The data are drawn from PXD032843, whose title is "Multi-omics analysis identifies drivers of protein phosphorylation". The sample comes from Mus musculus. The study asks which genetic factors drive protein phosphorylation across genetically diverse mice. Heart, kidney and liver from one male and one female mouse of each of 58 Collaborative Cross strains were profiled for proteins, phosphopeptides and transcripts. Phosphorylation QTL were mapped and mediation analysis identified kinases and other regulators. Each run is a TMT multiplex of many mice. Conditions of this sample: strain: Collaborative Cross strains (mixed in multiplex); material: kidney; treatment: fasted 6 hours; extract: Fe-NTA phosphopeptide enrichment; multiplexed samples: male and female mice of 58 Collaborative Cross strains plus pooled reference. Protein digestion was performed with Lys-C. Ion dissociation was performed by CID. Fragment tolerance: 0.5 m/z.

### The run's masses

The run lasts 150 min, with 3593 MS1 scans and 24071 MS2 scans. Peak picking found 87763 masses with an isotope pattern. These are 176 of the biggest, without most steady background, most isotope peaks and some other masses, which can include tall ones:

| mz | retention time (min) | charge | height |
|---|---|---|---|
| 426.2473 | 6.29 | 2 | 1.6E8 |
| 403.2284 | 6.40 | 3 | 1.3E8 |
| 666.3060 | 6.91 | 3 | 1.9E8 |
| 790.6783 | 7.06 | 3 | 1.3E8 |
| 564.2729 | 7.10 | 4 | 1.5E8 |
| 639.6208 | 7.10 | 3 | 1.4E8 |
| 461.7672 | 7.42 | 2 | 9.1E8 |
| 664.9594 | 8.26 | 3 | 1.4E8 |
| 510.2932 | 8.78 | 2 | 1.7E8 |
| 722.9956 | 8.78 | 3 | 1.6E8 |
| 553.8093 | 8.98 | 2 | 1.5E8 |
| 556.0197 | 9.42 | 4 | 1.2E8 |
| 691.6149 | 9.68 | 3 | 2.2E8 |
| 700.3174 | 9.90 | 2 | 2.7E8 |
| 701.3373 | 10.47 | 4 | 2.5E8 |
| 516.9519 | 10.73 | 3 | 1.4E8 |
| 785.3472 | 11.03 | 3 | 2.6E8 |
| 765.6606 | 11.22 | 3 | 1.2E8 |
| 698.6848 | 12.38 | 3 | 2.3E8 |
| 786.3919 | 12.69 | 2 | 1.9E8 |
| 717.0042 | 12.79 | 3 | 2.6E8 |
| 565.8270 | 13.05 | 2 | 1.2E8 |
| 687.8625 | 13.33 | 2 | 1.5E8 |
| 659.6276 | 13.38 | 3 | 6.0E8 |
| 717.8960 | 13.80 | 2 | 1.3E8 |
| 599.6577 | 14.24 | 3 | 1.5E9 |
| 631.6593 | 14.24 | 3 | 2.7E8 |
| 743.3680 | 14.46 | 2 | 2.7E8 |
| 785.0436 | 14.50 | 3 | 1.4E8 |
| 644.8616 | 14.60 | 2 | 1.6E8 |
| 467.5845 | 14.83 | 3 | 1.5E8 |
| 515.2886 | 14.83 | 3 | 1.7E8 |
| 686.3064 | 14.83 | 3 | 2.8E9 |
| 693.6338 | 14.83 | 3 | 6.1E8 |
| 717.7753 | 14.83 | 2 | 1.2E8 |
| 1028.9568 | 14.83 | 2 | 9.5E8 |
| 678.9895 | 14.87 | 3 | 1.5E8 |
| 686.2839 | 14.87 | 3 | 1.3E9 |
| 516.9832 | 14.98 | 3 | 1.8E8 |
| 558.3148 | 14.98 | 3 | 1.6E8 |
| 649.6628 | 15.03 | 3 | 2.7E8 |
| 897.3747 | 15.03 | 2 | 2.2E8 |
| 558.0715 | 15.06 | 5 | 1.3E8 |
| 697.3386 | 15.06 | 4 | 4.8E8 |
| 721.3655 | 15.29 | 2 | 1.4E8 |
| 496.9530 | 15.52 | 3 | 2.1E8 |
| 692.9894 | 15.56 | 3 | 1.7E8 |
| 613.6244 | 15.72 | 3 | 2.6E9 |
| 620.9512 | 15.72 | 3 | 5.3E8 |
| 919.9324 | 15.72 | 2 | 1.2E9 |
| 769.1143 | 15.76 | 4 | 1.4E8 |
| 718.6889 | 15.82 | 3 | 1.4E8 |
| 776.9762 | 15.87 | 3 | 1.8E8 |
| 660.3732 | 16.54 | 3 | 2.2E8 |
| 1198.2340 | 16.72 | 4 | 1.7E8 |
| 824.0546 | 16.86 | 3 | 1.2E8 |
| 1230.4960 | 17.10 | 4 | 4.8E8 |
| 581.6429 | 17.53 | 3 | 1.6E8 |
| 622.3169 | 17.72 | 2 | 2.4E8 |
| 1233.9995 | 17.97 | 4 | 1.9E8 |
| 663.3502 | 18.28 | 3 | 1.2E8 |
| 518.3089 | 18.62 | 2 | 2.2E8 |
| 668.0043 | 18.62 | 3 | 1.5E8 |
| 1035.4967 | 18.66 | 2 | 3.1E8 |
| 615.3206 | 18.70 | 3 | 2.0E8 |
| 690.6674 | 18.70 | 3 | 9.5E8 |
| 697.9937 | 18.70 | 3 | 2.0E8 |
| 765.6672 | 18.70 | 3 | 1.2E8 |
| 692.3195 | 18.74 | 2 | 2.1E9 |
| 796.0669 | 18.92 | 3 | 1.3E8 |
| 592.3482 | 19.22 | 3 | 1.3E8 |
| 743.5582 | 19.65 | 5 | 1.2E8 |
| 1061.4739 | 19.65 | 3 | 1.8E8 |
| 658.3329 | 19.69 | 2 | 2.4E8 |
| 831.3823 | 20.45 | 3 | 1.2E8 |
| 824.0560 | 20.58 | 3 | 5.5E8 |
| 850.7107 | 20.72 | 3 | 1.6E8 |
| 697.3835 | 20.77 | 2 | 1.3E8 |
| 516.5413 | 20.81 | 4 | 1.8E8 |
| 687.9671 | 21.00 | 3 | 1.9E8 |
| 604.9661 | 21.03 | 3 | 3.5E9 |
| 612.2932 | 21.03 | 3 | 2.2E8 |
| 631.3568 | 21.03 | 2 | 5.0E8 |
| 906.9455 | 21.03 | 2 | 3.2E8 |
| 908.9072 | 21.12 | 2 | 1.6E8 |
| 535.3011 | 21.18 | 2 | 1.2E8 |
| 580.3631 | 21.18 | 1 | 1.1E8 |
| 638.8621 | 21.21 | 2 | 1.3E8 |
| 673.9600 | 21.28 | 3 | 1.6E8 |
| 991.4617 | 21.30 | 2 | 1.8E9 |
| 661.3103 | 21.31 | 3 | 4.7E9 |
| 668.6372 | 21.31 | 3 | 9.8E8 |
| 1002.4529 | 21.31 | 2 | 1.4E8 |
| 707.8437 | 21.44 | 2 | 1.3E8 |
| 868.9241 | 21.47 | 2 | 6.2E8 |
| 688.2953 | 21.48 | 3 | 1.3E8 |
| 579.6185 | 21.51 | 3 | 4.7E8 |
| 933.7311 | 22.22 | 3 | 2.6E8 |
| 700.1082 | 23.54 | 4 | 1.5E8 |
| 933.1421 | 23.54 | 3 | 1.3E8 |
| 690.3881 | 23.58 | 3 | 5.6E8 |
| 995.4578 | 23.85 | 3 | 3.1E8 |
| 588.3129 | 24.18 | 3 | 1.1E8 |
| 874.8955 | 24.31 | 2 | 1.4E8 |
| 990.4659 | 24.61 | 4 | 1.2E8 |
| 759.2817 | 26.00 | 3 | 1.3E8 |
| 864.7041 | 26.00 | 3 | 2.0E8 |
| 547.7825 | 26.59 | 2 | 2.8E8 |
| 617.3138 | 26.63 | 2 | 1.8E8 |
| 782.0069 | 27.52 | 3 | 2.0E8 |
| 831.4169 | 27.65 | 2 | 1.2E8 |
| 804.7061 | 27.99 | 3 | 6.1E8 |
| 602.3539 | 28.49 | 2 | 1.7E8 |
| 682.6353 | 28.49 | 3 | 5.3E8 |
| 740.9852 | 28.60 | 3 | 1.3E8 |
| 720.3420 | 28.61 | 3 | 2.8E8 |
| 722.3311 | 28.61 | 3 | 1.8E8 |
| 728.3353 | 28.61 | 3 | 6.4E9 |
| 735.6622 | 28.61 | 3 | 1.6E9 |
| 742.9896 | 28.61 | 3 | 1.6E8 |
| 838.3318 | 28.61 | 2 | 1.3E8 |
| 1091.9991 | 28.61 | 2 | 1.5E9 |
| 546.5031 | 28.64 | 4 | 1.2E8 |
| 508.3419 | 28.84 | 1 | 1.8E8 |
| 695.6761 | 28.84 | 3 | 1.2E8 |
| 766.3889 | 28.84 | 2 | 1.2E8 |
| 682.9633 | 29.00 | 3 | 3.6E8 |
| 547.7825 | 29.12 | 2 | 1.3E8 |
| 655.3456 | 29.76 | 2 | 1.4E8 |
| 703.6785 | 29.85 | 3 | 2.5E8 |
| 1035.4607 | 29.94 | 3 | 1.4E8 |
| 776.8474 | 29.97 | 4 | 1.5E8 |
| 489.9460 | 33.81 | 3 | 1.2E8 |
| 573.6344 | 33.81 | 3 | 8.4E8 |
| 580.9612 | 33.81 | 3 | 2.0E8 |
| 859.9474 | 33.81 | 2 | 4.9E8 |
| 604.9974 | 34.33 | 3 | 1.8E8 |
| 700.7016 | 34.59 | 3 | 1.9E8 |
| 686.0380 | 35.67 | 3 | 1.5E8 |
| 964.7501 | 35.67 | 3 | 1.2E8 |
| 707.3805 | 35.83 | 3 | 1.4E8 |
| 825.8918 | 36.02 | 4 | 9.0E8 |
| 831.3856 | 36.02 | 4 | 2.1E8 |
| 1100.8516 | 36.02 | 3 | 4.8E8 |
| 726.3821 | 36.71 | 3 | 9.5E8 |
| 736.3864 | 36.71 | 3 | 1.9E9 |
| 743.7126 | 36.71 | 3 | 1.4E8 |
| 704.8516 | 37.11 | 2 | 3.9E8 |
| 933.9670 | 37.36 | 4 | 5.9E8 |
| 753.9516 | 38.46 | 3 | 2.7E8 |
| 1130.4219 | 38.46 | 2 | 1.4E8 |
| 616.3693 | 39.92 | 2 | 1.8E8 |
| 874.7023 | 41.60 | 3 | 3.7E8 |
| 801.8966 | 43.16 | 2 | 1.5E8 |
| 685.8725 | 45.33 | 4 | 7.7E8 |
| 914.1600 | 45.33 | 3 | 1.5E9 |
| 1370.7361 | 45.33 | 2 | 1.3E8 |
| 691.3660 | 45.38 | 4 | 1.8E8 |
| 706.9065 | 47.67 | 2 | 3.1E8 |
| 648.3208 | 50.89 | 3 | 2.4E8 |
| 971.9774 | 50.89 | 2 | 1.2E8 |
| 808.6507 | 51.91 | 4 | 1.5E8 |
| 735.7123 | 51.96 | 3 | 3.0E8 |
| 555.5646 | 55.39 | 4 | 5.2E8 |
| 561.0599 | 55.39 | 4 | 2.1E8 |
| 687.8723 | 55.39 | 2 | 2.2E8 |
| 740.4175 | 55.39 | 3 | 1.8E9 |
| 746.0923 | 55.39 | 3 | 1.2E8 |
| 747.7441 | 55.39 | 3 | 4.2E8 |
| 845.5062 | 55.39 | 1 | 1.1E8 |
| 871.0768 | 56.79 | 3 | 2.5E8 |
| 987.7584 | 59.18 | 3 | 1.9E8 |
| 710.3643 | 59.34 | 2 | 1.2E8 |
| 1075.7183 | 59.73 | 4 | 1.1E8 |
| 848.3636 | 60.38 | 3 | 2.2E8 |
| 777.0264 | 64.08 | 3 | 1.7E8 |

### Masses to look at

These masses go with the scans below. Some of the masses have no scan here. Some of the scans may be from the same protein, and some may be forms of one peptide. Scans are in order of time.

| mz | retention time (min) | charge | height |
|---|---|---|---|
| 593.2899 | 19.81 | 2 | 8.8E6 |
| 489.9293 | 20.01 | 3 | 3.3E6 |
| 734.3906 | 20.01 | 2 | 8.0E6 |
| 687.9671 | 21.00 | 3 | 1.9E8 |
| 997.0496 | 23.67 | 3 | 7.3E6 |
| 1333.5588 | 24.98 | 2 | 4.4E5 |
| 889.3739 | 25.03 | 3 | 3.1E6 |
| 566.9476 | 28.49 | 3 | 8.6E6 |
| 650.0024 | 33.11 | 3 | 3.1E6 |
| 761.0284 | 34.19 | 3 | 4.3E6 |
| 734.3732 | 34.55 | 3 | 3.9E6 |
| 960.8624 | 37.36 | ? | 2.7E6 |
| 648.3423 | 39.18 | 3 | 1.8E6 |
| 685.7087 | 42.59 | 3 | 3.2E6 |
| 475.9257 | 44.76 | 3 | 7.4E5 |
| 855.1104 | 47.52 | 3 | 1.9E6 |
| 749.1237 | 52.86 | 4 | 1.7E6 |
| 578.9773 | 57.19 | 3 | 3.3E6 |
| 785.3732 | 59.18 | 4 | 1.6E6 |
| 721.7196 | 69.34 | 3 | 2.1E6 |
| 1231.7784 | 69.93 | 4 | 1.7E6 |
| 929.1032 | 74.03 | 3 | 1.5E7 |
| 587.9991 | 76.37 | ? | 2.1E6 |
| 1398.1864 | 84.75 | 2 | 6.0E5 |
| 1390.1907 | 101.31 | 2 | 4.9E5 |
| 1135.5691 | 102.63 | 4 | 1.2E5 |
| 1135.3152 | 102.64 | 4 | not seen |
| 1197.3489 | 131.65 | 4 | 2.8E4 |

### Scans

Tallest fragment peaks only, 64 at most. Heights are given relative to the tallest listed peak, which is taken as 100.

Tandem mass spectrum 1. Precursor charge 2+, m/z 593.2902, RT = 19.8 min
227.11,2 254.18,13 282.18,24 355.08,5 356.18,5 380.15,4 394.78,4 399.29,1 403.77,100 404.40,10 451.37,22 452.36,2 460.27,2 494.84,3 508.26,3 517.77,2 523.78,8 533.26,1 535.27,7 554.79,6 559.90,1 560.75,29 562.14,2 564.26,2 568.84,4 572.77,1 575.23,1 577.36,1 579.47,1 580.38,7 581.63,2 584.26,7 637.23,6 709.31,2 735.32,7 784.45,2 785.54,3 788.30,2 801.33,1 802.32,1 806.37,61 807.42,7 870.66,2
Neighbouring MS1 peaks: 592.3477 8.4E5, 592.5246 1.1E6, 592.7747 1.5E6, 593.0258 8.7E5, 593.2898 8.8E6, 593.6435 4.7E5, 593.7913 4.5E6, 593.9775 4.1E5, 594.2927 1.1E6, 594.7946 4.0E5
Rank 1: [+42.0106]-GS[+79.9663]LPEEK[+304.2071] (prob. 98%)
Protein: Peroxisomal acyl-coenzyme A oxidase 3 (Acox3, Q9EPL9)
Fragment matches: 282.18 [b_3-H3PO4] | 380.15 [b_3] | 394.78 [y_4-H2O²⁺] | 403.77 [y_4²⁺] | 451.37 [y_1] | 452.36 [y_1+i] | 460.27 [y_5²⁺] | 494.84 [y_6-H3PO4²⁺] | 508.26 [b_5-H3PO4] | 580.38 [y_2] | 584.26 [p-H2O²⁺] | 637.23 [b_6-H3PO4] | 735.32 [b_6] | 806.37 [y_4] | 807.42 [y_4+i]

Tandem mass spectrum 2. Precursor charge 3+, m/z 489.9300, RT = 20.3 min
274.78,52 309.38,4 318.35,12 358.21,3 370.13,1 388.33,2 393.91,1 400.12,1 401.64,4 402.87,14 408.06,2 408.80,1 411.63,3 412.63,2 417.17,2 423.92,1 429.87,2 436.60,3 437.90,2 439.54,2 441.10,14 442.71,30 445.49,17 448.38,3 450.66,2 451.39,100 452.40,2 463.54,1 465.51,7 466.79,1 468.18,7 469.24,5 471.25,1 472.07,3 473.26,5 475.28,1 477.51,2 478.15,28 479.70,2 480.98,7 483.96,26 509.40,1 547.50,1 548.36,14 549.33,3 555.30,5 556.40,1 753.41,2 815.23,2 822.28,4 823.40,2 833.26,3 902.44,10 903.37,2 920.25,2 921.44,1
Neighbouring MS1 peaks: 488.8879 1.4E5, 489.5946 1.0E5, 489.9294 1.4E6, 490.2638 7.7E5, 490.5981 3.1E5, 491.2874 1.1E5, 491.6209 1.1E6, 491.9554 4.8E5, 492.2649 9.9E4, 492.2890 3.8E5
Rank 1: [+304.2071]-YSPTS[+79.9663]PK[+304.2071] (prob. 90%)
Protein: DNA-directed RNA polymerase II subunit RPB1 (Polr2a, P08775)
Fragment matches: 274.78 [y_2²⁺] | 309.38 [y_3-H3PO4²⁺] | 358.21 [y_3²⁺] | 411.63 [b_5-H3PO4²⁺] | 451.39 [y_1] | 452.40 [y_1+i] | 468.18 [b_1] | 483.96 [p-H2O³⁺] | 548.36 [y_2] | 549.33 [y_2+i] | 555.30 [b_2] | 556.40 [b_2+i] | 822.28 [b_5-H3PO4] | 823.40 [b_5-H3PO4+i] | 902.44 [y_6-H3PO4 or b_5-H2O]

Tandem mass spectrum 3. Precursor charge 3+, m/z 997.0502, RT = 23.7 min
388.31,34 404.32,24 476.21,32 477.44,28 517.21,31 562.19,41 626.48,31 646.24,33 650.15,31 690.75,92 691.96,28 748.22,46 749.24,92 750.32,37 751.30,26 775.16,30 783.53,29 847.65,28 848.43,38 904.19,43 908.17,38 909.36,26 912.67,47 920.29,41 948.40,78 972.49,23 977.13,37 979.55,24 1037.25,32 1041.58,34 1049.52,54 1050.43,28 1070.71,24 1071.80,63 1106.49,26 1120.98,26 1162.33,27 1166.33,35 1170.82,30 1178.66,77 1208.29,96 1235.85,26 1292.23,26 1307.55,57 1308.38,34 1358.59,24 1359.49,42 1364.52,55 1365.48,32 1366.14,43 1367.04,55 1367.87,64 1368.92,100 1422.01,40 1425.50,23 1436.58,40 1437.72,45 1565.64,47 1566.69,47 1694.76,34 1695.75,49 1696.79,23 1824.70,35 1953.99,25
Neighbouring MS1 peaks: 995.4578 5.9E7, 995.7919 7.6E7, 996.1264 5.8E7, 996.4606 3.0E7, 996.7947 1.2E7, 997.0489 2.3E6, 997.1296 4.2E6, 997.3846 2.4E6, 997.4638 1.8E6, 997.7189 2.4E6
Rank 1: [+304.2071]-VEEEEEEEEEEEEEEEEEEDE (prob. 90%)
Protein: High mobility group protein B3 (Hmgb3, O54879)
Fragment matches: 404.32 [b_1] | 650.15 [y_5] | 783.53 [b_10²⁺] | 847.65 [b_11²⁺] | 908.17 [y_7] | 909.36 [y_7+i] | 912.67 [b_12²⁺] | 920.29 [b_5] | 977.13 [b_13²⁺] | 1037.25 [y_8] | 1041.58 [b_14²⁺] | 1049.52 [b_6] | 1050.43 [b_6+i] | 1166.33 [y_9] | 1170.82 [b_16²⁺] | 1178.66 [b_7] | 1307.55 [b_8] | 1308.38 [b_8+i] | 1364.52 [b_19²⁺] | 1422.01 [b_20²⁺] | 1436.58 [b_9] | 1565.64 [b_10] | 1566.69 [b_10+i] | 1694.76 [b_11]

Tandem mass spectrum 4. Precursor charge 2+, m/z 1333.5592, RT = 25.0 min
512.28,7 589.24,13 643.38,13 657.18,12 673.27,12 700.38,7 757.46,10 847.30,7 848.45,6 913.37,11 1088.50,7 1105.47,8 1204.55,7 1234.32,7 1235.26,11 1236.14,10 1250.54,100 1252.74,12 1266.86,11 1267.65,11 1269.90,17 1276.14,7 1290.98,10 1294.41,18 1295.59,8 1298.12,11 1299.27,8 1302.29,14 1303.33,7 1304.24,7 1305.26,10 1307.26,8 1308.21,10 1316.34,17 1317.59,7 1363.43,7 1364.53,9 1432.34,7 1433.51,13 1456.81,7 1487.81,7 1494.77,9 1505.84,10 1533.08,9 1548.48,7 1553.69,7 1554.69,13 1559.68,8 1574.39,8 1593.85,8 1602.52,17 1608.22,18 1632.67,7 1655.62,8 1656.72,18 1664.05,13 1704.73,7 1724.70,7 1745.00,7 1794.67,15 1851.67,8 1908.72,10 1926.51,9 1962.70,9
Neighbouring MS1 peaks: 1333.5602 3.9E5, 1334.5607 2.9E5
Rank 1: [+304.2071]-AGPLGGSS[+79.9663]YEEEEEEEGGGGGER (prob. 70%); [+304.2071]-AGPLGGS[+79.9663]SYEEEEEEEGGGGGER (prob. 20%)
The fragments leave the site open.
Protein: Nectin-1 (Nectin1, Q9JKF6)
Fragment matches, taking the likeliest candidate: 512.28 [b_3-H2O] | 589.24 [y_7] | 643.38 [b_4] | 673.27 [y_13-H2O²⁺] | 700.38 [b_5] | 757.46 [b_6] | 847.30 [y_9] | 913.37 [b_8-H3PO4] | 1088.50 [y_11-NH3] | 1105.47 [y_11] | 1234.32 [y_12] | 1363.43 [y_13] | 1655.62 [y_15] | 1724.70 [y_16-H3PO4]

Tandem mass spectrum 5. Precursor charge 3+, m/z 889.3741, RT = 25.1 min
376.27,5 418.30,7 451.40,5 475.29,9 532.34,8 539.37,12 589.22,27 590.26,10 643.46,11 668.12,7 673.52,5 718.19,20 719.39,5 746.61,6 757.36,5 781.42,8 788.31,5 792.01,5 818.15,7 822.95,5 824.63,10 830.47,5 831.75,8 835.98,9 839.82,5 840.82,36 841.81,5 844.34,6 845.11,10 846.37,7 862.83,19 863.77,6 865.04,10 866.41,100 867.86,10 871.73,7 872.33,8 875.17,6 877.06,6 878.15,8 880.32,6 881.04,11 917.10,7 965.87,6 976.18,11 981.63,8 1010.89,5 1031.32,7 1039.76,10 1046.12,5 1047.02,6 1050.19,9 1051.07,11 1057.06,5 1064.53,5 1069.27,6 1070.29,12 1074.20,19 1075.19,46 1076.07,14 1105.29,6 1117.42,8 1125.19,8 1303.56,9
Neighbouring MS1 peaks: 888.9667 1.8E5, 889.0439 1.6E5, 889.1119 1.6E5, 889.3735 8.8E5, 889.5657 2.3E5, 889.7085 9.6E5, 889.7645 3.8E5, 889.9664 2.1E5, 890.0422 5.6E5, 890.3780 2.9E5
Rank 1: [+304.2071]-AGPLGGSS[+79.9663]YEEEEEEEGGGGGER (prob. 75%); [+304.2071]-AGPLGGS[+79.9663]SYEEEEEEEGGGGGER (prob. 15%); [+304.2071]-AGPLGGSSY[+79.9663]EEEEEEEGGGGGER (prob. 10%)
The fragments leave the site open.
Protein: Nectin-1 (Nectin1, Q9JKF6)
Fragment matches, taking the likeliest candidate: 376.27 [b_1] | 418.30 [y_4] | 475.29 [y_5] | 532.34 [y_6] | 589.22 [y_7] | 590.26 [y_7+i] | 643.46 [b_4] | 718.19 [y_8] | 757.36 [b_6] | 781.42 [b_12²⁺] | 844.34 [b_7] | 862.83 [y_16-H3PO4²⁺] | 965.87 [b_15-H2O²⁺] | 976.18 [y_10] | 1039.76 [b_16²⁺] | 1105.29 [y_11] | 1117.42 [y_21²⁺] | 1303.56 [b_10]

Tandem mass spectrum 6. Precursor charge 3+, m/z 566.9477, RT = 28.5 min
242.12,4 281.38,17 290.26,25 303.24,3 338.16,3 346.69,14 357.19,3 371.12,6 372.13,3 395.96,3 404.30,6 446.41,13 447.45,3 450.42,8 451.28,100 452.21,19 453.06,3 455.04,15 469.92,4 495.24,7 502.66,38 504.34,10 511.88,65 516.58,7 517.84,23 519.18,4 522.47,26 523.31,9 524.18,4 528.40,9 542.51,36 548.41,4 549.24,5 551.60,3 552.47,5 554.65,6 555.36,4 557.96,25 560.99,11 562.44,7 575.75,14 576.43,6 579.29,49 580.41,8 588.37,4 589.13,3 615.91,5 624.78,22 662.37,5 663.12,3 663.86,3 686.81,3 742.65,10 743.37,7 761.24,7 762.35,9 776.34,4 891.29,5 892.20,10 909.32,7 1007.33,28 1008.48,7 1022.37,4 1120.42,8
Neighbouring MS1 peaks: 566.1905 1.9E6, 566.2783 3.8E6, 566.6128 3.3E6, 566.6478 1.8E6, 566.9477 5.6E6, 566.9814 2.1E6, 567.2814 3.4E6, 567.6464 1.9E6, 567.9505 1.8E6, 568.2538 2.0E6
Rank 1: [+304.2071]-SS[+79.9663]SDMDLQK[+304.2071] (prob. 55%); [+304.2071]-S[+79.9663]SSDMDLQK[+304.2071] (prob. 30%); [+304.2071]-SSS[+79.9663]DMDLQK[+304.2071] (prob. 10%)
The fragments leave the site open.
Protein: SH3 domain-containing protein 19 (Sh3d19, Q91X43)
Fragment matches, taking the likeliest candidate: 290.26 [y_2²⁺] | 346.69 [y_3²⁺] | 404.30 [y_4²⁺] | 451.28 [y_1] | 452.21 [y_1+i] | 455.04 [b_6-H3PO4²⁺] | 469.92 [y_5²⁺] | 504.34 [b_6²⁺] | 511.88 [b_7-H3PO4²⁺] | 575.75 [b_8-H3PO4²⁺] | 579.29 [y_2] | 580.41 [y_2+i] | 624.78 [b_8²⁺] | 761.24 [b_4] | 892.20 [b_5] | 909.32 [b_6-H3PO4] | 1007.33 [b_6] | 1008.48 [b_6+i] | 1022.37 [b_7-H3PO4] | 1120.42 [b_7]

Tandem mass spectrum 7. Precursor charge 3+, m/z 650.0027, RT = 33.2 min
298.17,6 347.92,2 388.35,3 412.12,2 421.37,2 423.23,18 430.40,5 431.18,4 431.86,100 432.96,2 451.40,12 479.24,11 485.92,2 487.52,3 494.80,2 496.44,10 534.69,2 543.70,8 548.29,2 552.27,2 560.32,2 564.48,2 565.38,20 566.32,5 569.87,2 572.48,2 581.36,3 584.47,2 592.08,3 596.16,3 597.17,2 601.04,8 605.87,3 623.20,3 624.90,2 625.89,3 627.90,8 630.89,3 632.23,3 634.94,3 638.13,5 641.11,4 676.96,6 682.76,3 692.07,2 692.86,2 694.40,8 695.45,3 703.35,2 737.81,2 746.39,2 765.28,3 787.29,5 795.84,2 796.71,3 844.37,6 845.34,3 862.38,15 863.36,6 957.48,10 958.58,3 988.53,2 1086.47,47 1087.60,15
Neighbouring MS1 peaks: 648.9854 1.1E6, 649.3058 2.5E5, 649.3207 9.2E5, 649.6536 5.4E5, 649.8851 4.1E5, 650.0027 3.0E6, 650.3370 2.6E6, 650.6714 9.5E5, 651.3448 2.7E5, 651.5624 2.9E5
Rank 1: [+304.2071]-SS[+79.9663]VEGLEPAENK[+304.2071] (prob. 65%); [+304.2071]-S[+79.9663]SVEGLEPAENK[+304.2071] (prob. 35%)
The fragments leave the site open.
Protein: Signal recognition particle 14 kDa protein (Srp14, P16254)
Fragment matches, taking the likeliest candidate: 430.40 [b_6-H3PO4²⁺] | 431.86 [y_5²⁺] | 451.40 [y_1] | 479.24 [b_6²⁺] | 494.80 [b_7-H3PO4²⁺] | 496.44 [y_6²⁺] | 548.29 [y_2-NH3] | 560.32 [b_3-H3PO4] | 565.38 [y_2] | 566.32 [y_2+i] | 581.36 [y_8²⁺] | 627.90 [b_9²⁺] | 694.40 [y_3] | 746.39 [b_5-H3PO4] | 787.29 [b_4] | 844.37 [b_5] | 845.34 [b_5+i] | 862.38 [y_5] | 863.36 [y_5+i] | 957.48 [b_6] | 958.58 [b_6+i] | 988.53 [b_7-H3PO4] | 1086.47 [b_7] | 1087.60 [b_7+i]

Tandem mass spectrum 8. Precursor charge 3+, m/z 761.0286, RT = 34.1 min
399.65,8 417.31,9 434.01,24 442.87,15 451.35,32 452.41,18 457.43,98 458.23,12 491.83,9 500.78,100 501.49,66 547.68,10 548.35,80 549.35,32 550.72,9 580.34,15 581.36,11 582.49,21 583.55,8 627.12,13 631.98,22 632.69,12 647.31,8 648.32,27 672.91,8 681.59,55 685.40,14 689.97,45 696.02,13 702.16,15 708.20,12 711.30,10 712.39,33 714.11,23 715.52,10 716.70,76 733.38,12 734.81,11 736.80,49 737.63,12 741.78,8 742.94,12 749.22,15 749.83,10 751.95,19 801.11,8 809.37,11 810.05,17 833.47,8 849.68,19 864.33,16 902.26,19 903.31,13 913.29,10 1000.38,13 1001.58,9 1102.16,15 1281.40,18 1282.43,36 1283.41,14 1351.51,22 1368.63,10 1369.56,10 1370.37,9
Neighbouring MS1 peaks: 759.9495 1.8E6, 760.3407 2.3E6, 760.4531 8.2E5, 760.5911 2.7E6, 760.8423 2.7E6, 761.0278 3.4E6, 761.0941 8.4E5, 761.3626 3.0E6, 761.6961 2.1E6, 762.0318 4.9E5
Rank 1: [+304.2071]-Y[+79.9663]SPTSPTYSPTS[+79.9663]PK[+304.2071] (prob. 45%); [+304.2071]-YS[+79.9663]PTSPTYSPTS[+79.9663]PK[+304.2071] (prob. 45%); [+304.2071]-YSPTS[+79.9663]PTYSPTS[+79.9663]PK[+304.2071] (prob. 5%)
The fragments leave the site open.
Protein: DNA-directed RNA polymerase II subunit RPB1 (Polr2a, P08775)
Fragment matches, taking the likeliest candidate: 451.35 [y_1] | 457.43 [y_5²⁺] | 500.78 [y_6²⁺] | 548.35 [y_2] | 549.35 [y_2+i] | 582.49 [y_7²⁺] | 681.59 [y_9²⁺] | 715.52 [y_3] | 733.38 [b_10²⁺] | 833.47 [b_4] | 913.29 [y_5] | 1000.38 [y_6] | 1001.58 [y_6+i] | 1281.40 [b_8] | 1368.63 [b_9] | 1369.56 [b_9+i]

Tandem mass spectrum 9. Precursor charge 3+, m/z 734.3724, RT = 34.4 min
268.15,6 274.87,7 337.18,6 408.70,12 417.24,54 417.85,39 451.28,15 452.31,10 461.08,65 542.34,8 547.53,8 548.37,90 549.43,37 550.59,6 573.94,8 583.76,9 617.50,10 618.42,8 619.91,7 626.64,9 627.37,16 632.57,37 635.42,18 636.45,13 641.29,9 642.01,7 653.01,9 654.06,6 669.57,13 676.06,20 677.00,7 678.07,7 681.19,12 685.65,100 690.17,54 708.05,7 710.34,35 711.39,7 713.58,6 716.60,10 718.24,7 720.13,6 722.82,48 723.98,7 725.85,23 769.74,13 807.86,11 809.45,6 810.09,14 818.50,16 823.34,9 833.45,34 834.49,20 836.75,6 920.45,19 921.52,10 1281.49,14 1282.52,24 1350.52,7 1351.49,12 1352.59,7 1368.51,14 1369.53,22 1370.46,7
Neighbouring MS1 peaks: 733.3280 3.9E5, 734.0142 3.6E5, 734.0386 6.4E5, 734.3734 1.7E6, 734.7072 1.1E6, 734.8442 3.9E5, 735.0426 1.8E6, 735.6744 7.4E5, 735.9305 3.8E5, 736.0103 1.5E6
Rank 1: [+304.2071]-YSPTSPT[+79.9663]YSPTSPK[+304.2071] (prob. 50%); [+304.2071]-YSPTS[+79.9663]PTYSPTSPK[+304.2071] (prob. 35%); [+304.2071]-YSPTSPTY[+79.9663]SPTSPK[+304.2071] (prob. 10%)
The fragments leave the site open.
Protein: DNA-directed RNA polymerase II subunit RPB1 (Polr2a, P08775)
Fragment matches, taking the likeliest candidate: 274.87 [y_2²⁺] | 417.24 [y_5²⁺] | 451.28 [y_1] | 542.34 [y_7²⁺] | 548.37 [y_2] | 549.43 [y_2+i] | 583.76 [y_8-H3PO4²⁺] | 635.42 [y_3] | 641.29 [b_8²⁺] | 676.06 [y_10-H3PO4²⁺ or b_9-H2O²⁺] | 681.19 [y_9²⁺] | 818.50 [y_13-H3PO4²⁺ or b_12-H2O²⁺] | 833.45 [y_5] | 834.49 [y_5+i] | 920.45 [y_6] | 921.52 [y_6+i] | 1281.49 [b_8] | 1350.52 [b_9-H2O] | 1368.51 [b_9]

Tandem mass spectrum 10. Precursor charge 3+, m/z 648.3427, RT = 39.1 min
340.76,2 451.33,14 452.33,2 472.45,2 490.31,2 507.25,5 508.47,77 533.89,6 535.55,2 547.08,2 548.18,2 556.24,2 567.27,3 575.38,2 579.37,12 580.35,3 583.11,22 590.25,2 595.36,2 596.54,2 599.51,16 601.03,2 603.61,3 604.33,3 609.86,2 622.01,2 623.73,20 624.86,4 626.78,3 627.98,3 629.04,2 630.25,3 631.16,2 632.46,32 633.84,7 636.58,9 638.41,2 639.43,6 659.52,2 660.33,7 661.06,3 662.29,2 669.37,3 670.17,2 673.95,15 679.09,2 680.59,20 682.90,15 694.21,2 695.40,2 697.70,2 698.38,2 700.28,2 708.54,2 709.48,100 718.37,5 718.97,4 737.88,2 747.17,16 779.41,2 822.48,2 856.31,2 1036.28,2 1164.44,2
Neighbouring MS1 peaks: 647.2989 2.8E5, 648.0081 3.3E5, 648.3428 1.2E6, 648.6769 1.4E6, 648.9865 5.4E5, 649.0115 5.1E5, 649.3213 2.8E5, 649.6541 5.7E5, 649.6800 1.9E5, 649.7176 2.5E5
Rank 1: [+304.2071]-SLSGS[+79.9663]GYGAVTAGK[+304.2071] (prob. 40%); [+304.2071]-S[+79.9663]LSGSGYGAVTAGK[+304.2071] (prob. 30%); [+304.2071]-SLS[+79.9663]GSGYGAVTAGK[+304.2071] (prob. 30%)
The fragments leave the site open.
Protein: Smoothelin-like protein 2 (Smtnl2, Q8CI12)
Fragment matches, taking the likeliest candidate: 340.76 [y_4²⁺] | 451.33 [y_1] | 452.33 [y_1+i] | 508.47 [y_2] | 533.89 [b_9-H3PO4²⁺] | 579.37 [y_3] | 580.35 [y_3+i] | 583.11 [b_9²⁺] | 632.46 [b_10²⁺] | 633.84 [b_11-H3PO4²⁺] | 669.37 [b_12-H3PO4²⁺] | 673.95 [b_11-H2O²⁺] | 680.59 [y_4] | 682.90 [b_11²⁺] | 709.48 [b_12-H2O²⁺] | 747.17 [b_13²⁺] | 1164.44 [b_9]

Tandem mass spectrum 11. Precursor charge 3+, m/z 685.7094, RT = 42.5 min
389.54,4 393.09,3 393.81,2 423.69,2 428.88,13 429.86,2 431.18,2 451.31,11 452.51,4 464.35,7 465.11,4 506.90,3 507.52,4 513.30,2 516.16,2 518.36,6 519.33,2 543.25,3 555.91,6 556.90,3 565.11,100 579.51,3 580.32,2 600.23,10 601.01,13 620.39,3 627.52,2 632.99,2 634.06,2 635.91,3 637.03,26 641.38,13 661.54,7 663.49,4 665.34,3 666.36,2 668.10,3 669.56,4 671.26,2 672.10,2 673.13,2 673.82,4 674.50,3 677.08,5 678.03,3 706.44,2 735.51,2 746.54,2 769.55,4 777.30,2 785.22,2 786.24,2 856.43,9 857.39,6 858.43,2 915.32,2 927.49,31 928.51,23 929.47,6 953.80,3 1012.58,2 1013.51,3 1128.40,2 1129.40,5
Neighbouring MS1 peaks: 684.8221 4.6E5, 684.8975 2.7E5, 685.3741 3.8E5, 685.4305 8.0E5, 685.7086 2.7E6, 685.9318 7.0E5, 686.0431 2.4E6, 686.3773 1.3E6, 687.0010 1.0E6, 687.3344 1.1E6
Rank 1: [+304.2071]-NVPGLAAPSS[+79.9663]PTQK[+304.2071] (prob. 90%)
Protein: Serine/threonine-protein phosphatase 6 regulatory subunit 2 (Ppp6r2, Q8R3Q2)
Fragment matches: 428.88 [b_6²⁺] | 451.31 [y_1] | 518.36 [b_2] | 519.33 [b_2+i] | 565.11 [y_7²⁺] | 600.23 [y_8²⁺] | 635.91 [y_9²⁺] | 769.55 [y_12²⁺] | 856.43 [b_6] | 857.39 [b_6+i] | 927.49 [b_7] | 928.51 [b_7+i] | 1013.51 [y_6-H2O] | 1128.40 [y_7]

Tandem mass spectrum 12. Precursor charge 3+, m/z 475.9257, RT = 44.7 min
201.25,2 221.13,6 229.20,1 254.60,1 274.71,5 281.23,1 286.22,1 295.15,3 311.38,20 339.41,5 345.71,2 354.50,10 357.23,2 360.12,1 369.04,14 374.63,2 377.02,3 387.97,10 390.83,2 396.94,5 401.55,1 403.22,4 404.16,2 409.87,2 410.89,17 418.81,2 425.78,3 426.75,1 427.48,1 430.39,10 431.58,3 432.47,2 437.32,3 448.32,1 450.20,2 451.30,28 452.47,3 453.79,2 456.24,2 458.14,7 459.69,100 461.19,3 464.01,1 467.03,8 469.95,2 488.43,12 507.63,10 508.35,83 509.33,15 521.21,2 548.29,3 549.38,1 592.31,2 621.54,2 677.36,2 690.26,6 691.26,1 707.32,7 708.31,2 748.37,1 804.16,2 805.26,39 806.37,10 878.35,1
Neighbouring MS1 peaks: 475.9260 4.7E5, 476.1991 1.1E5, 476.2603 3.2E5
Rank 1: [+304.2071]-S[+79.9663]FADIGK[+304.2071] (prob. 80%); none of these (prob. 20%)
Fragment matches: 311.38 [y_3²⁺] | 354.50 [b_4-H3PO4²⁺] | 369.04 [y_4²⁺] | 403.22 [b_4²⁺] | 410.89 [b_5-H3PO4²⁺] | 451.30 [y_1] | 452.47 [y_1+i] | 459.69 [b_5²⁺] | 488.43 [b_6²⁺] | 508.35 [y_2] | 509.33 [y_2+i] | 592.31 [b_3-H3PO4] | 690.26 [b_3] | 691.26 [b_3+i] | 707.32 [b_4-H3PO4] | 708.31 [b_4-H3PO4+i] | 805.26 [b_4] | 806.37 [b_4+i]

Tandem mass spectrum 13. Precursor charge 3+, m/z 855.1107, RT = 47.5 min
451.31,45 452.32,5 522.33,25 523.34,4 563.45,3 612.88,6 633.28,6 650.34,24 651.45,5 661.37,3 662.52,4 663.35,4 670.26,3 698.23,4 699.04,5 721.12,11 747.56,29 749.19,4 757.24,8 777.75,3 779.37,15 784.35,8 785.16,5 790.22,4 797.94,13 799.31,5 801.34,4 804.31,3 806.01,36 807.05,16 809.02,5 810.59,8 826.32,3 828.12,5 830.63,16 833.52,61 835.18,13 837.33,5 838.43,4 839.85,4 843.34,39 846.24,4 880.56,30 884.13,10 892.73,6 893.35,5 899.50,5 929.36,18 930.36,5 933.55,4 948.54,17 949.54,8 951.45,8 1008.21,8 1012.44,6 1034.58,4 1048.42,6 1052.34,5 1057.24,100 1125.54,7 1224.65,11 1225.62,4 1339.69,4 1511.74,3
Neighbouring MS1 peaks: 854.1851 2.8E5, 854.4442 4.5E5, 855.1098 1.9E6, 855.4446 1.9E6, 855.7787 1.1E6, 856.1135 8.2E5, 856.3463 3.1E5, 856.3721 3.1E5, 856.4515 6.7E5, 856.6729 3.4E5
Rank 1: [+304.2071]-SLS[+79.9663]EQPVVDTATATEQAK[+304.2071] (prob. 75%); [+304.2071]-S[+79.9663]LSEQPVVDTATATEQAK[+304.2071] (prob. 20%)
The fragments leave the site open.
Protein: Negative elongation factor E (Nelfe, P19426)
Fragment matches, taking the likeliest candidate: 451.31 [y_1] | 452.32 [y_1+i] | 522.33 [y_2] | 523.34 [y_2+i] | 650.34 [y_3] | 651.45 [y_3+i] | 721.12 [b_10²⁺] | 747.56 [b_11-H2O²⁺] | 779.37 [y_4] | 797.94 [b_12-H2O²⁺] | 801.34 [b_4] | 833.52 [b_13-H2O²⁺] | 880.56 [y_5] | 884.13 [b_14-H2O²⁺] | 929.36 [b_5] | 930.36 [b_5+i] | 933.55 [y_6-H2O] | 948.54 [b_15-H2O²⁺] | 951.45 [y_6] | 1008.21 [b_17-H3PO4²⁺] | 1034.58 [y_7-H2O] | 1057.24 [b_17²⁺] | 1125.54 [b_7] | 1224.65 [y_9 or b_8] | 1511.74 [b_11]

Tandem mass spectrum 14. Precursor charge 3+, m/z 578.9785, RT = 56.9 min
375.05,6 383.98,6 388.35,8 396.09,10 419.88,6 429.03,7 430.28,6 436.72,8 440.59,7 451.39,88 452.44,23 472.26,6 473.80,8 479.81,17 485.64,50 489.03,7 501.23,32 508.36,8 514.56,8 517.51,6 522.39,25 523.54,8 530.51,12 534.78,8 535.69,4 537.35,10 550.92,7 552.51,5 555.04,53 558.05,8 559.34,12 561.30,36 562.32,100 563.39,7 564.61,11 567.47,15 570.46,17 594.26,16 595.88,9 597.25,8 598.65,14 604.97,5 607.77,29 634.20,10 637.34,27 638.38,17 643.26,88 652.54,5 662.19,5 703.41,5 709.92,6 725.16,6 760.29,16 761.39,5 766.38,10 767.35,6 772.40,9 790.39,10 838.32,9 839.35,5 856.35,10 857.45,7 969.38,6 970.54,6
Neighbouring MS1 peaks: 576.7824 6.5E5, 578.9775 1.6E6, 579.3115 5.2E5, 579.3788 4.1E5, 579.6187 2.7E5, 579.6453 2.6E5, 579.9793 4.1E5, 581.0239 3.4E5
Rank 1: [+304.2071]-S[+79.9663]PSSLLEDAK[+304.2071] (prob. 75%); [+304.2071]-SPS[+79.9663]SLLEDAK[+304.2071] (prob. 15%); [+304.2071]-SPSS[+79.9663]LLEDAK[+304.2071] (prob. 10%)
The fragments leave the site open.
Protein: Tyrosine-protein kinase ABL2 (Abl2, Q4JIM5)
Fragment matches, taking the likeliest candidate: 451.39 [y_1] | 452.44 [y_1+i] | 472.26 [b_1] | 485.64 [b_6²⁺] | 501.23 [b_7-H3PO4²⁺] | 522.39 [y_2] | 523.54 [y_2+i] | 607.77 [b_8²⁺] | 637.34 [y_3] | 643.26 [b_9²⁺] | 766.38 [y_4] | 767.35 [y_4+i] | 856.35 [b_5] | 857.45 [b_5+i] | 969.38 [b_6]

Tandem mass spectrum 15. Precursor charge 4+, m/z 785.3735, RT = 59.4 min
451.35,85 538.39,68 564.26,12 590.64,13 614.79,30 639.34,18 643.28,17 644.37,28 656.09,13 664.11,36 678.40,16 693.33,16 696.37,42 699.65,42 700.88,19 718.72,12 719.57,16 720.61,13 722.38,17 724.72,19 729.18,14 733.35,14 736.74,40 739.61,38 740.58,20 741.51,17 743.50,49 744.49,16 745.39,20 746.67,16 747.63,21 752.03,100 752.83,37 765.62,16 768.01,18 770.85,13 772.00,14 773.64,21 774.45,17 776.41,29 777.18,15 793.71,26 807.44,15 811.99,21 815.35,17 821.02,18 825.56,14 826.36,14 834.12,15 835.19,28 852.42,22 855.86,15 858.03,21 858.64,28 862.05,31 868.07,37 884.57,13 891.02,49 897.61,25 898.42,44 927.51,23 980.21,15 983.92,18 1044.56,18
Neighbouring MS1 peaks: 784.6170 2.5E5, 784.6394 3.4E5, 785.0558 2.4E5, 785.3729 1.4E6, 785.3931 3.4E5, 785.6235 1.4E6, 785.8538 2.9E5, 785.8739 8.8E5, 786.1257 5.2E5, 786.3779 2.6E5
Rank 1: [+304.2071]-ILLVDS[+79.9663]PGM[+15.9949]GDGEDEQQEEGTSK[+304.2071] (prob. 98%)
Protein: General transcription factor 3C polypeptide 4 (Gtf3c4, Q8BMQ2)
Fragment matches: 451.35 [y_1] | 538.39 [y_2] | 639.34 [y_3] | 644.37 [b_3] | 678.40 [y_4-H2O] | 696.37 [y_4] | 743.50 [b_4] | 744.49 [b_4+i] | 807.44 [y_5-H2O] | 821.02 [y_12²⁺] | 825.56 [y_5] | 858.64 [b_5]

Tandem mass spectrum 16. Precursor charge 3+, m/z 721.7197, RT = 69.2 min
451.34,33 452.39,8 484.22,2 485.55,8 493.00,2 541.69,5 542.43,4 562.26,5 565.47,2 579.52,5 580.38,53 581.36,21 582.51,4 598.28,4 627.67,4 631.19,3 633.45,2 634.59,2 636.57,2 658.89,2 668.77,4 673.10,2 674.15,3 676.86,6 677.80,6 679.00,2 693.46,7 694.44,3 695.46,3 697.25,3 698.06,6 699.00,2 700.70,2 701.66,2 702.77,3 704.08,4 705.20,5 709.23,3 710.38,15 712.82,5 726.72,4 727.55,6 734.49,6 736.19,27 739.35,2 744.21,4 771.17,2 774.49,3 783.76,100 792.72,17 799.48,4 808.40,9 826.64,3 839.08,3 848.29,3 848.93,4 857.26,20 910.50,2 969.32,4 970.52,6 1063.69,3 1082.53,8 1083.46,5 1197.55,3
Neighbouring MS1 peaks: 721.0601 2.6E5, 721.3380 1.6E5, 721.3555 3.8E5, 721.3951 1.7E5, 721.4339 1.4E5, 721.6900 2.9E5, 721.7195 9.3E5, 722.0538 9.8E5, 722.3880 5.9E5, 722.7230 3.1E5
Rank 1: [+304.2071]-SS[+79.9663]PSLLIDGDTLEK[+304.2071] (prob. 55%); [+304.2071]-SSPS[+79.9663]LLIDGDTLEK[+304.2071] (prob. 25%); [+304.2071]-S[+79.9663]SPSLLIDGDTLEK[+304.2071] (prob. 10%)
The fragments leave the site open.
Protein: FYVE, RhoGEF and PH domain-containing protein 5 (Fgd5, Q80UZ0)
Fragment matches, taking the likeliest candidate: 451.34 [y_1] | 452.39 [y_1+i] | 485.55 [b_6²⁺] | 580.38 [y_2] | 581.36 [y_2+i] | 693.46 [y_3] | 694.44 [y_3+i] | 736.19 [b_11²⁺] | 783.76 [b_12-H2O²⁺] | 792.72 [b_12²⁺] | 808.40 [b_13-H3PO4²⁺] | 857.26 [b_13²⁺] | 1082.53 [b_7] | 1083.46 [b_7+i] | 1197.55 [b_8]

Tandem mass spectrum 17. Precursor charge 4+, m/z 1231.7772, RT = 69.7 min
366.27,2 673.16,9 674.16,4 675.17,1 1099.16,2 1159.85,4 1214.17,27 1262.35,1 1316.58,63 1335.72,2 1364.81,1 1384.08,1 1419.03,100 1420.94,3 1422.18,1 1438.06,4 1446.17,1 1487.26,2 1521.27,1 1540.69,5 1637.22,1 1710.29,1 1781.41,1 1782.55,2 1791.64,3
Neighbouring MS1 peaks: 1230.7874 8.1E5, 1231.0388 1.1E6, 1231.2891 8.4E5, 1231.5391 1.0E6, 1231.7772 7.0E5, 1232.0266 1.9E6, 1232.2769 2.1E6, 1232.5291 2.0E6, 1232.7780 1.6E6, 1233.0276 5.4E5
Rank 1: unassigned

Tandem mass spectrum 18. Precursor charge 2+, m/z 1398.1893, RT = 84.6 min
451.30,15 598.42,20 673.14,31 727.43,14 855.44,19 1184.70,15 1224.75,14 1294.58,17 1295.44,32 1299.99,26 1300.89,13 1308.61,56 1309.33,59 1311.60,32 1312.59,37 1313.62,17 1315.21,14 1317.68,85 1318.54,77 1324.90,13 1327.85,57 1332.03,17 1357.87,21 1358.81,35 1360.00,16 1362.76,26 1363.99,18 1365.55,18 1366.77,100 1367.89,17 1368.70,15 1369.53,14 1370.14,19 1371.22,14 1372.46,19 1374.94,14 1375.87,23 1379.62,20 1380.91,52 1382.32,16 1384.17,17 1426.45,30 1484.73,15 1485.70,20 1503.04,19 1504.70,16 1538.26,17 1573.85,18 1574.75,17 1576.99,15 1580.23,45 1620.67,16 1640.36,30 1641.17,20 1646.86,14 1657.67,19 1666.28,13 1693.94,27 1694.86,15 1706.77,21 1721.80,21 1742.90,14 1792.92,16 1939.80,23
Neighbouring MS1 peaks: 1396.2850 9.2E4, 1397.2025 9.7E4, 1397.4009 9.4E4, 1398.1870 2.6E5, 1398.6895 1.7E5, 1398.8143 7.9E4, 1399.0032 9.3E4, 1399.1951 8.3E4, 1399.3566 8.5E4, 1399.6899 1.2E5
Rank 1: [+304.2071]-ATS[+79.9663]NVFAM[+15.9949]FDQSQIQEFK[+304.2071] (prob. 40%); [+304.2071]-AT[+79.9663]SNVFAM[+15.9949]FDQSQIQEFK[+304.2071] (prob. 25%); none of these (prob. 35%)
The fragments leave the site open.
Protein: Myosin regulatory light chain 12B (Myl12b, Q3THE2) (or a close relative), if the peptide is right
Fragment matches, taking the likeliest candidate: 451.30 [y_1] | 598.42 [y_2] | 727.43 [y_3] | 855.44 [y_4] | 1311.60 [y_8] | 1426.45 [y_9] | 1484.73 [b_10] | 1573.85 [y_10] | 1574.75 [y_10+i]

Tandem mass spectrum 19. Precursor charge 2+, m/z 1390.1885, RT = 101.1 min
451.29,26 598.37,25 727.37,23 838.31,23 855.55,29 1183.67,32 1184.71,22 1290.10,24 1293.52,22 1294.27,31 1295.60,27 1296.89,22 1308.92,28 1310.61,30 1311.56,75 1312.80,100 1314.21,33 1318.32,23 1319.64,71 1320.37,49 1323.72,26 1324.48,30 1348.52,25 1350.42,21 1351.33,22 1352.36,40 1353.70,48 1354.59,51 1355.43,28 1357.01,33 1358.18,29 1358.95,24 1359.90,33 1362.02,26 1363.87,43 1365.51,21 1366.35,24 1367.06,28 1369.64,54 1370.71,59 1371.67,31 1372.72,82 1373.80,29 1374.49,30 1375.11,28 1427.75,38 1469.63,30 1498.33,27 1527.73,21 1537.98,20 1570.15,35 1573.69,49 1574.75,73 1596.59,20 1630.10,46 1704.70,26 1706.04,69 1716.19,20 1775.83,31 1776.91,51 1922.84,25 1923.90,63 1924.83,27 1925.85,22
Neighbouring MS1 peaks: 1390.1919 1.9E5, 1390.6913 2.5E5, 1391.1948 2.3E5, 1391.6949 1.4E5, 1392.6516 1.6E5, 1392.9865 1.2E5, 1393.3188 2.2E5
Rank 1: [+304.2071]-ATS[+79.9663]NVFAMFDQSQIQEFK[+304.2071] (prob. 65%); [+304.2071]-AT[+79.9663]SNVFAMFDQSQIQEFK[+304.2071] (prob. 35%)
The fragments leave the site open.
Protein: Myosin regulatory light chain 12B (Myl12b, Q3THE2) (or a close relative)
Fragment matches, taking the likeliest candidate: 451.29 [y_1] | 598.37 [y_2] | 727.37 [y_3] | 838.31 [y_4-NH3] | 855.55 [y_4] | 1183.67 [y_7] | 1184.71 [y_7+i] | 1293.52 [y_8-H2O] | 1311.56 [y_8] | 1353.70 [b_9] | 1370.71 [b_10-H3PO4] | 1371.67 [b_10-H3PO4+i] | 1573.69 [y_10] | 1596.59 [b_11] | 1704.70 [y_11] | 1775.83 [y_12] | 1922.84 [y_13]

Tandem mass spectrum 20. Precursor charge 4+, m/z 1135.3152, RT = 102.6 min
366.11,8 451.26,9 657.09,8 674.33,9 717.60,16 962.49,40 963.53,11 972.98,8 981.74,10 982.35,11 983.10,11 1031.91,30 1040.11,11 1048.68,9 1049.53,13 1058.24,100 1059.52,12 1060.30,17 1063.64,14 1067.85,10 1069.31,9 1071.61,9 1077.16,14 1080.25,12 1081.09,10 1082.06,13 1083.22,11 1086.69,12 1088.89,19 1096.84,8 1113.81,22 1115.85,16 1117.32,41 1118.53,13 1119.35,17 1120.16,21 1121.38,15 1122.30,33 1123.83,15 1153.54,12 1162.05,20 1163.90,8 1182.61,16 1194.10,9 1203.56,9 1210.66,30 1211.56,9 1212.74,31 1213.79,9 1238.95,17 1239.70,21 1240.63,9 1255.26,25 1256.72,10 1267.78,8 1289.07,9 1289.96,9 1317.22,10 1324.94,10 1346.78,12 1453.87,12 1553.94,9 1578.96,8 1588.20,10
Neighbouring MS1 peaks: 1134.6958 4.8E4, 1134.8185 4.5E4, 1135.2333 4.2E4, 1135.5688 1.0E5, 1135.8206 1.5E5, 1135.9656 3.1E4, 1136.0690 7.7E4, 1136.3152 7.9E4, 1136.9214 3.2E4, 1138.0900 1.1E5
Rank 1: [+304.2071]-FSGETSASALS[+79.9663]PTSAAIVGGFTPSPSEAISPWTPSPTEK[+304.2071] (prob. 55%); [+304.2071]-FSGETSASALSPTS[+79.9663]AAIVGGFTPSPSEAISPWTPSPTEK[+304.2071] (prob. 15%); [+304.2071]-FSGETSASALSPT[+79.9663]SAAIVGGFTPSPSEAISPWTPSPTEK[+304.2071] (prob. 5%); none of these (prob. 25%)
The fragments leave the site open.
Protein: Smoothelin-like protein 2 (Smtnl2, Q8CI12), if the peptide is right
Fragment matches, taking the likeliest candidate: 451.26 [y_1] | 717.60 [y_10²⁺] | 962.49 [y_6] | 963.53 [y_6+i] | 1058.24 [y_17²⁺] | 1060.30 [b_19²⁺] | 1063.64 [y_7] | 1071.61 [b_8] | 1088.89 [b_20²⁺] | 1162.05 [b_21²⁺] | 1163.90 [b_22-H3PO4²⁺] | 1203.56 [b_22-H2O²⁺] | 1210.66 [y_20²⁺] | 1212.74 [b_22²⁺] | 1238.95 [y_21²⁺] | 1289.07 [y_22²⁺] | 1346.78 [y_9]

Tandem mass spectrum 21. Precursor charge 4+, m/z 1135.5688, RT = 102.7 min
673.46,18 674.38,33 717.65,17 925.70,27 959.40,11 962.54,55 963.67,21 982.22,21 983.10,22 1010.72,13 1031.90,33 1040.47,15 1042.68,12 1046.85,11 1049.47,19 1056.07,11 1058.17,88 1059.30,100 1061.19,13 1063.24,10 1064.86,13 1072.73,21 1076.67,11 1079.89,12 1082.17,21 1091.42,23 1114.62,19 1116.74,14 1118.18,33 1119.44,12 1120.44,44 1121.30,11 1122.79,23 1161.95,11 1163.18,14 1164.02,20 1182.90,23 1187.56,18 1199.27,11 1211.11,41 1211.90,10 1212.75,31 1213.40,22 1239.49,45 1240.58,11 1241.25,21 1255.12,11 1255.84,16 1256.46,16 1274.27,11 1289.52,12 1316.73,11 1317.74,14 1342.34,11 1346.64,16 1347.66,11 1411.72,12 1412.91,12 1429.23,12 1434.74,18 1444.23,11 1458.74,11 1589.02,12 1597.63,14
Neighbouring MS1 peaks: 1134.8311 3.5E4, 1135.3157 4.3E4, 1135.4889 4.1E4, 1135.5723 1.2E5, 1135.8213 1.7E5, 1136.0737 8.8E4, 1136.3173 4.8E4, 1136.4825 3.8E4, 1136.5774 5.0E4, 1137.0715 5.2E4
Rank 1: [+304.2071]-FSGETSASALS[+79.9663]PTSAAIVGGFTPSPSEAISPWTPSPTEK[+304.2071] with an M+1 precursor (prob. 25%); [+304.2071]-FSGETSASALSPTS[+79.9663]AAIVGGFTPSPSEAISPWTPSPTEK[+304.2071] with an M+1 precursor (prob. 15%); [+304.2071]-FSGETSASALSPT[+79.9663]SAAIVGGFTPSPSEAISPWTPSPTEK[+304.2071] with an M+1 precursor (prob. 5%); none of these (prob. 55%)
The fragments leave the site open.
Protein: Smoothelin-like protein 2 (Smtnl2, Q8CI12), if the peptide is right
Fragment matches, taking the likeliest candidate: 962.54 [y_6] | 963.67 [y_6+i] | 1058.17 [y_17²⁺] | 1211.11 [y_20²⁺] | 1212.75 [b_22²⁺] | 1239.49 [y_21²⁺] | 1255.84 [b_24-H3PO4²⁺ or b_10] | 1346.64 [y_9]

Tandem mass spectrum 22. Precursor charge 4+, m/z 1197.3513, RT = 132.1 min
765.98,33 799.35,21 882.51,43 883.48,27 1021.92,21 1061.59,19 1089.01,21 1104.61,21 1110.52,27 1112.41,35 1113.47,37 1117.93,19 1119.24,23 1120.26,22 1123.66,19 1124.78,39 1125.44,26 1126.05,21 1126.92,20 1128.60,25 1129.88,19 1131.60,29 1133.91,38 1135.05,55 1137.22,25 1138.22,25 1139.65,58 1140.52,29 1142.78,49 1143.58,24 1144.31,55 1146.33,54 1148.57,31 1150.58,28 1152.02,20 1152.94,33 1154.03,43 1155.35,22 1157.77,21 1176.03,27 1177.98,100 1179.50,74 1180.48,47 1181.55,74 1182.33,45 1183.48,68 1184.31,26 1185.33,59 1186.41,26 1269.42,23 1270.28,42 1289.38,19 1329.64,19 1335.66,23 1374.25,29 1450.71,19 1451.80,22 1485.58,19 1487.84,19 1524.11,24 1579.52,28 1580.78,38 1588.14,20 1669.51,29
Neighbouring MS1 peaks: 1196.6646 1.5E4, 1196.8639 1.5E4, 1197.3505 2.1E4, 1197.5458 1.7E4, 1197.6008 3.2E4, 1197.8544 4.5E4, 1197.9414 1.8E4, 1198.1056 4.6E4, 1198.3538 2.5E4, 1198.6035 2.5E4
Rank 1: [+304.2071]-MS[+79.9663]GLVQGM[+15.9949]SVS[+79.9663]AS[+79.9663]VFTLVAIAVERFRC[+57.0215]IVHPFREK[+304.2071] (prob. 10%); [+304.2071]-MS[+79.9663]GLVQGM[+15.9949]S[+79.9663]VSAS[+79.9663]VFTLVAIAVERFRC[+57.0215]IVHPFREK[+304.2071] (prob. 10%); [+304.2071]-MS[+79.9663]GLVQGM[+15.9949]S[+79.9663]VS[+79.9663]ASVFTLVAIAVERFRC[+57.0215]IVHPFREK[+304.2071] (prob. 10%); [+304.2071]-M[+15.9949]S[+79.9663]GLVQGMSVS[+79.9663]ASVFT[+79.9663]LVAIAVERFRC[+57.0215]IVHPFREK[+304.2071] (prob. 10%); none of these (prob. 60%)
The fragments leave the site open.
Protein: Neuropeptide FF receptor 1 (Npffr1, E9Q468), if the peptide is right
Fragment matches, taking the likeliest candidate: 882.51 [y_19³⁺] | 1124.78 [y_15²⁺] | 1128.60 [b_17²⁺] | 1177.98 [b_18²⁺] | 1270.28 [b_20²⁺] | 1329.64 [y_8]

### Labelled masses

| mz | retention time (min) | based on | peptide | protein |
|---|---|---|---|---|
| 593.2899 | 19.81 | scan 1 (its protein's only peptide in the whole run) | [+42.0106]-GS[+79.9663]LPEEK[+304.2071] | Acox3 (rests on one peptide) |
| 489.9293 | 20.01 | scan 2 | [+304.2071]-YSPTS[+79.9663]PK[+304.2071] | Polr2a |
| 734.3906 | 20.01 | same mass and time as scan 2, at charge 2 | [+304.2071]-YSPTS[+79.9663]PK[+304.2071] | Polr2a |
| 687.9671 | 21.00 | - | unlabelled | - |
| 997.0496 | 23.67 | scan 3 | [+304.2071]-VEEEEEEEEEEEEEEEEEEDE | Hmgb3 |
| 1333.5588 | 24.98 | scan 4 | [+304.2071]-AGPLGGSS[+79.9663]YEEEEEEEGGGGGER (site uncertain) | Nectin1 |
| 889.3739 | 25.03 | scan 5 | [+304.2071]-AGPLGGSS[+79.9663]YEEEEEEEGGGGGER (site uncertain) | Nectin1 |
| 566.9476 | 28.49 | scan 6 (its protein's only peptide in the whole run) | [+304.2071]-SS[+79.9663]SDMDLQK[+304.2071] (site uncertain) | Sh3d19 (rests on one peptide) |
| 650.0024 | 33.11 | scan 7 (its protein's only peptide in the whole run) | [+304.2071]-SS[+79.9663]VEGLEPAENK[+304.2071] (site uncertain) | Srp14 (rests on one peptide) |
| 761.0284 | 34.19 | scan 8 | [+304.2071]-Y[+79.9663]SPTSPTYSPTS[+79.9663]PK[+304.2071] (site uncertain) | Polr2a |
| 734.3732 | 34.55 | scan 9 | [+304.2071]-YSPTSPT[+79.9663]YSPTSPK[+304.2071] (site uncertain) | Polr2a |
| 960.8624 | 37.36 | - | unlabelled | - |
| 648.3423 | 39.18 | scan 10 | [+304.2071]-SLSGS[+79.9663]GYGAVTAGK[+304.2071] (site uncertain) | Smtnl2 |
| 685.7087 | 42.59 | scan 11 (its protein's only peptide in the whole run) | [+304.2071]-NVPGLAAPSS[+79.9663]PTQK[+304.2071] | Ppp6r2 (rests on one peptide) |
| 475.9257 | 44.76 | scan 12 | [+304.2071]-S[+79.9663]FADIGK[+304.2071] (uncertain) | - |
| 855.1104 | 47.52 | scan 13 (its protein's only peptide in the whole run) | [+304.2071]-SLS[+79.9663]EQPVVDTATATEQAK[+304.2071] (site uncertain) | Nelfe (rests on one peptide) |
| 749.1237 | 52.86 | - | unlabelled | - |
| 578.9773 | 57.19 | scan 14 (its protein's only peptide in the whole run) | [+304.2071]-S[+79.9663]PSSLLEDAK[+304.2071] (site uncertain) | Abl2 (rests on one peptide) |
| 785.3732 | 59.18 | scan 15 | [+304.2071]-ILLVDS[+79.9663]PGM[+15.9949]GDGEDEQQEEGTSK[+304.2071] | Gtf3c4 |
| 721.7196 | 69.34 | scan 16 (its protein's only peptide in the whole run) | [+304.2071]-SS[+79.9663]PSLLIDGDTLEK[+304.2071] (site uncertain) | Fgd5 (rests on one peptide) |
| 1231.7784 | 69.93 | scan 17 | unlabelled | - |
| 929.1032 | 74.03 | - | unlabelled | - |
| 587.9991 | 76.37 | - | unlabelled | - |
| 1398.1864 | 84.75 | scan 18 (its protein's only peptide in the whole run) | [+304.2071]-ATS[+79.9663]NVFAM[+15.9949]FDQSQIQEFK[+304.2071] (only a guess) | Myl12b (or a close relative), if the peptide is right (rests on one peptide) |
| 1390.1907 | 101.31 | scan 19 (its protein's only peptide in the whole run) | [+304.2071]-ATS[+79.9663]NVFAMFDQSQIQEFK[+304.2071] (site uncertain) | Myl12b (or a close relative) (rests on one peptide) |
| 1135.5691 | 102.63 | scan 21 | [+304.2071]-FSGETSASALS[+79.9663]PTSAAIVGGFTPSPSEAISPWTPSPTEK[+304.2071] with an M+1 precursor (only a guess) | Smtnl2, if the peptide is right |
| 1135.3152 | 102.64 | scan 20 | [+304.2071]-FSGETSASALS[+79.9663]PTSAAIVGGFTPSPSEAISPWTPSPTEK[+304.2071] (uncertain) | Smtnl2, if the peptide is right |
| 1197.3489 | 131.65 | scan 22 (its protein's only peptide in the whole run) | [+304.2071]-MS[+79.9663]GLVQGM[+15.9949]SVS[+79.9663]AS[+79.9663]VFTLVAIAVERFRC[+57.0215]IVHPFREK[+304.2071] (only a guess) | Npffr1, if the peptide is right (rests on one peptide) |

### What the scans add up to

- Scans 2, 8 and 9: 2 peptides of DNA-directed RNA polymerase II subunit RPB1 (Polr2a, P08775). These scans cover residues 1832-1838 and 1909-1922 of its 1970 residues.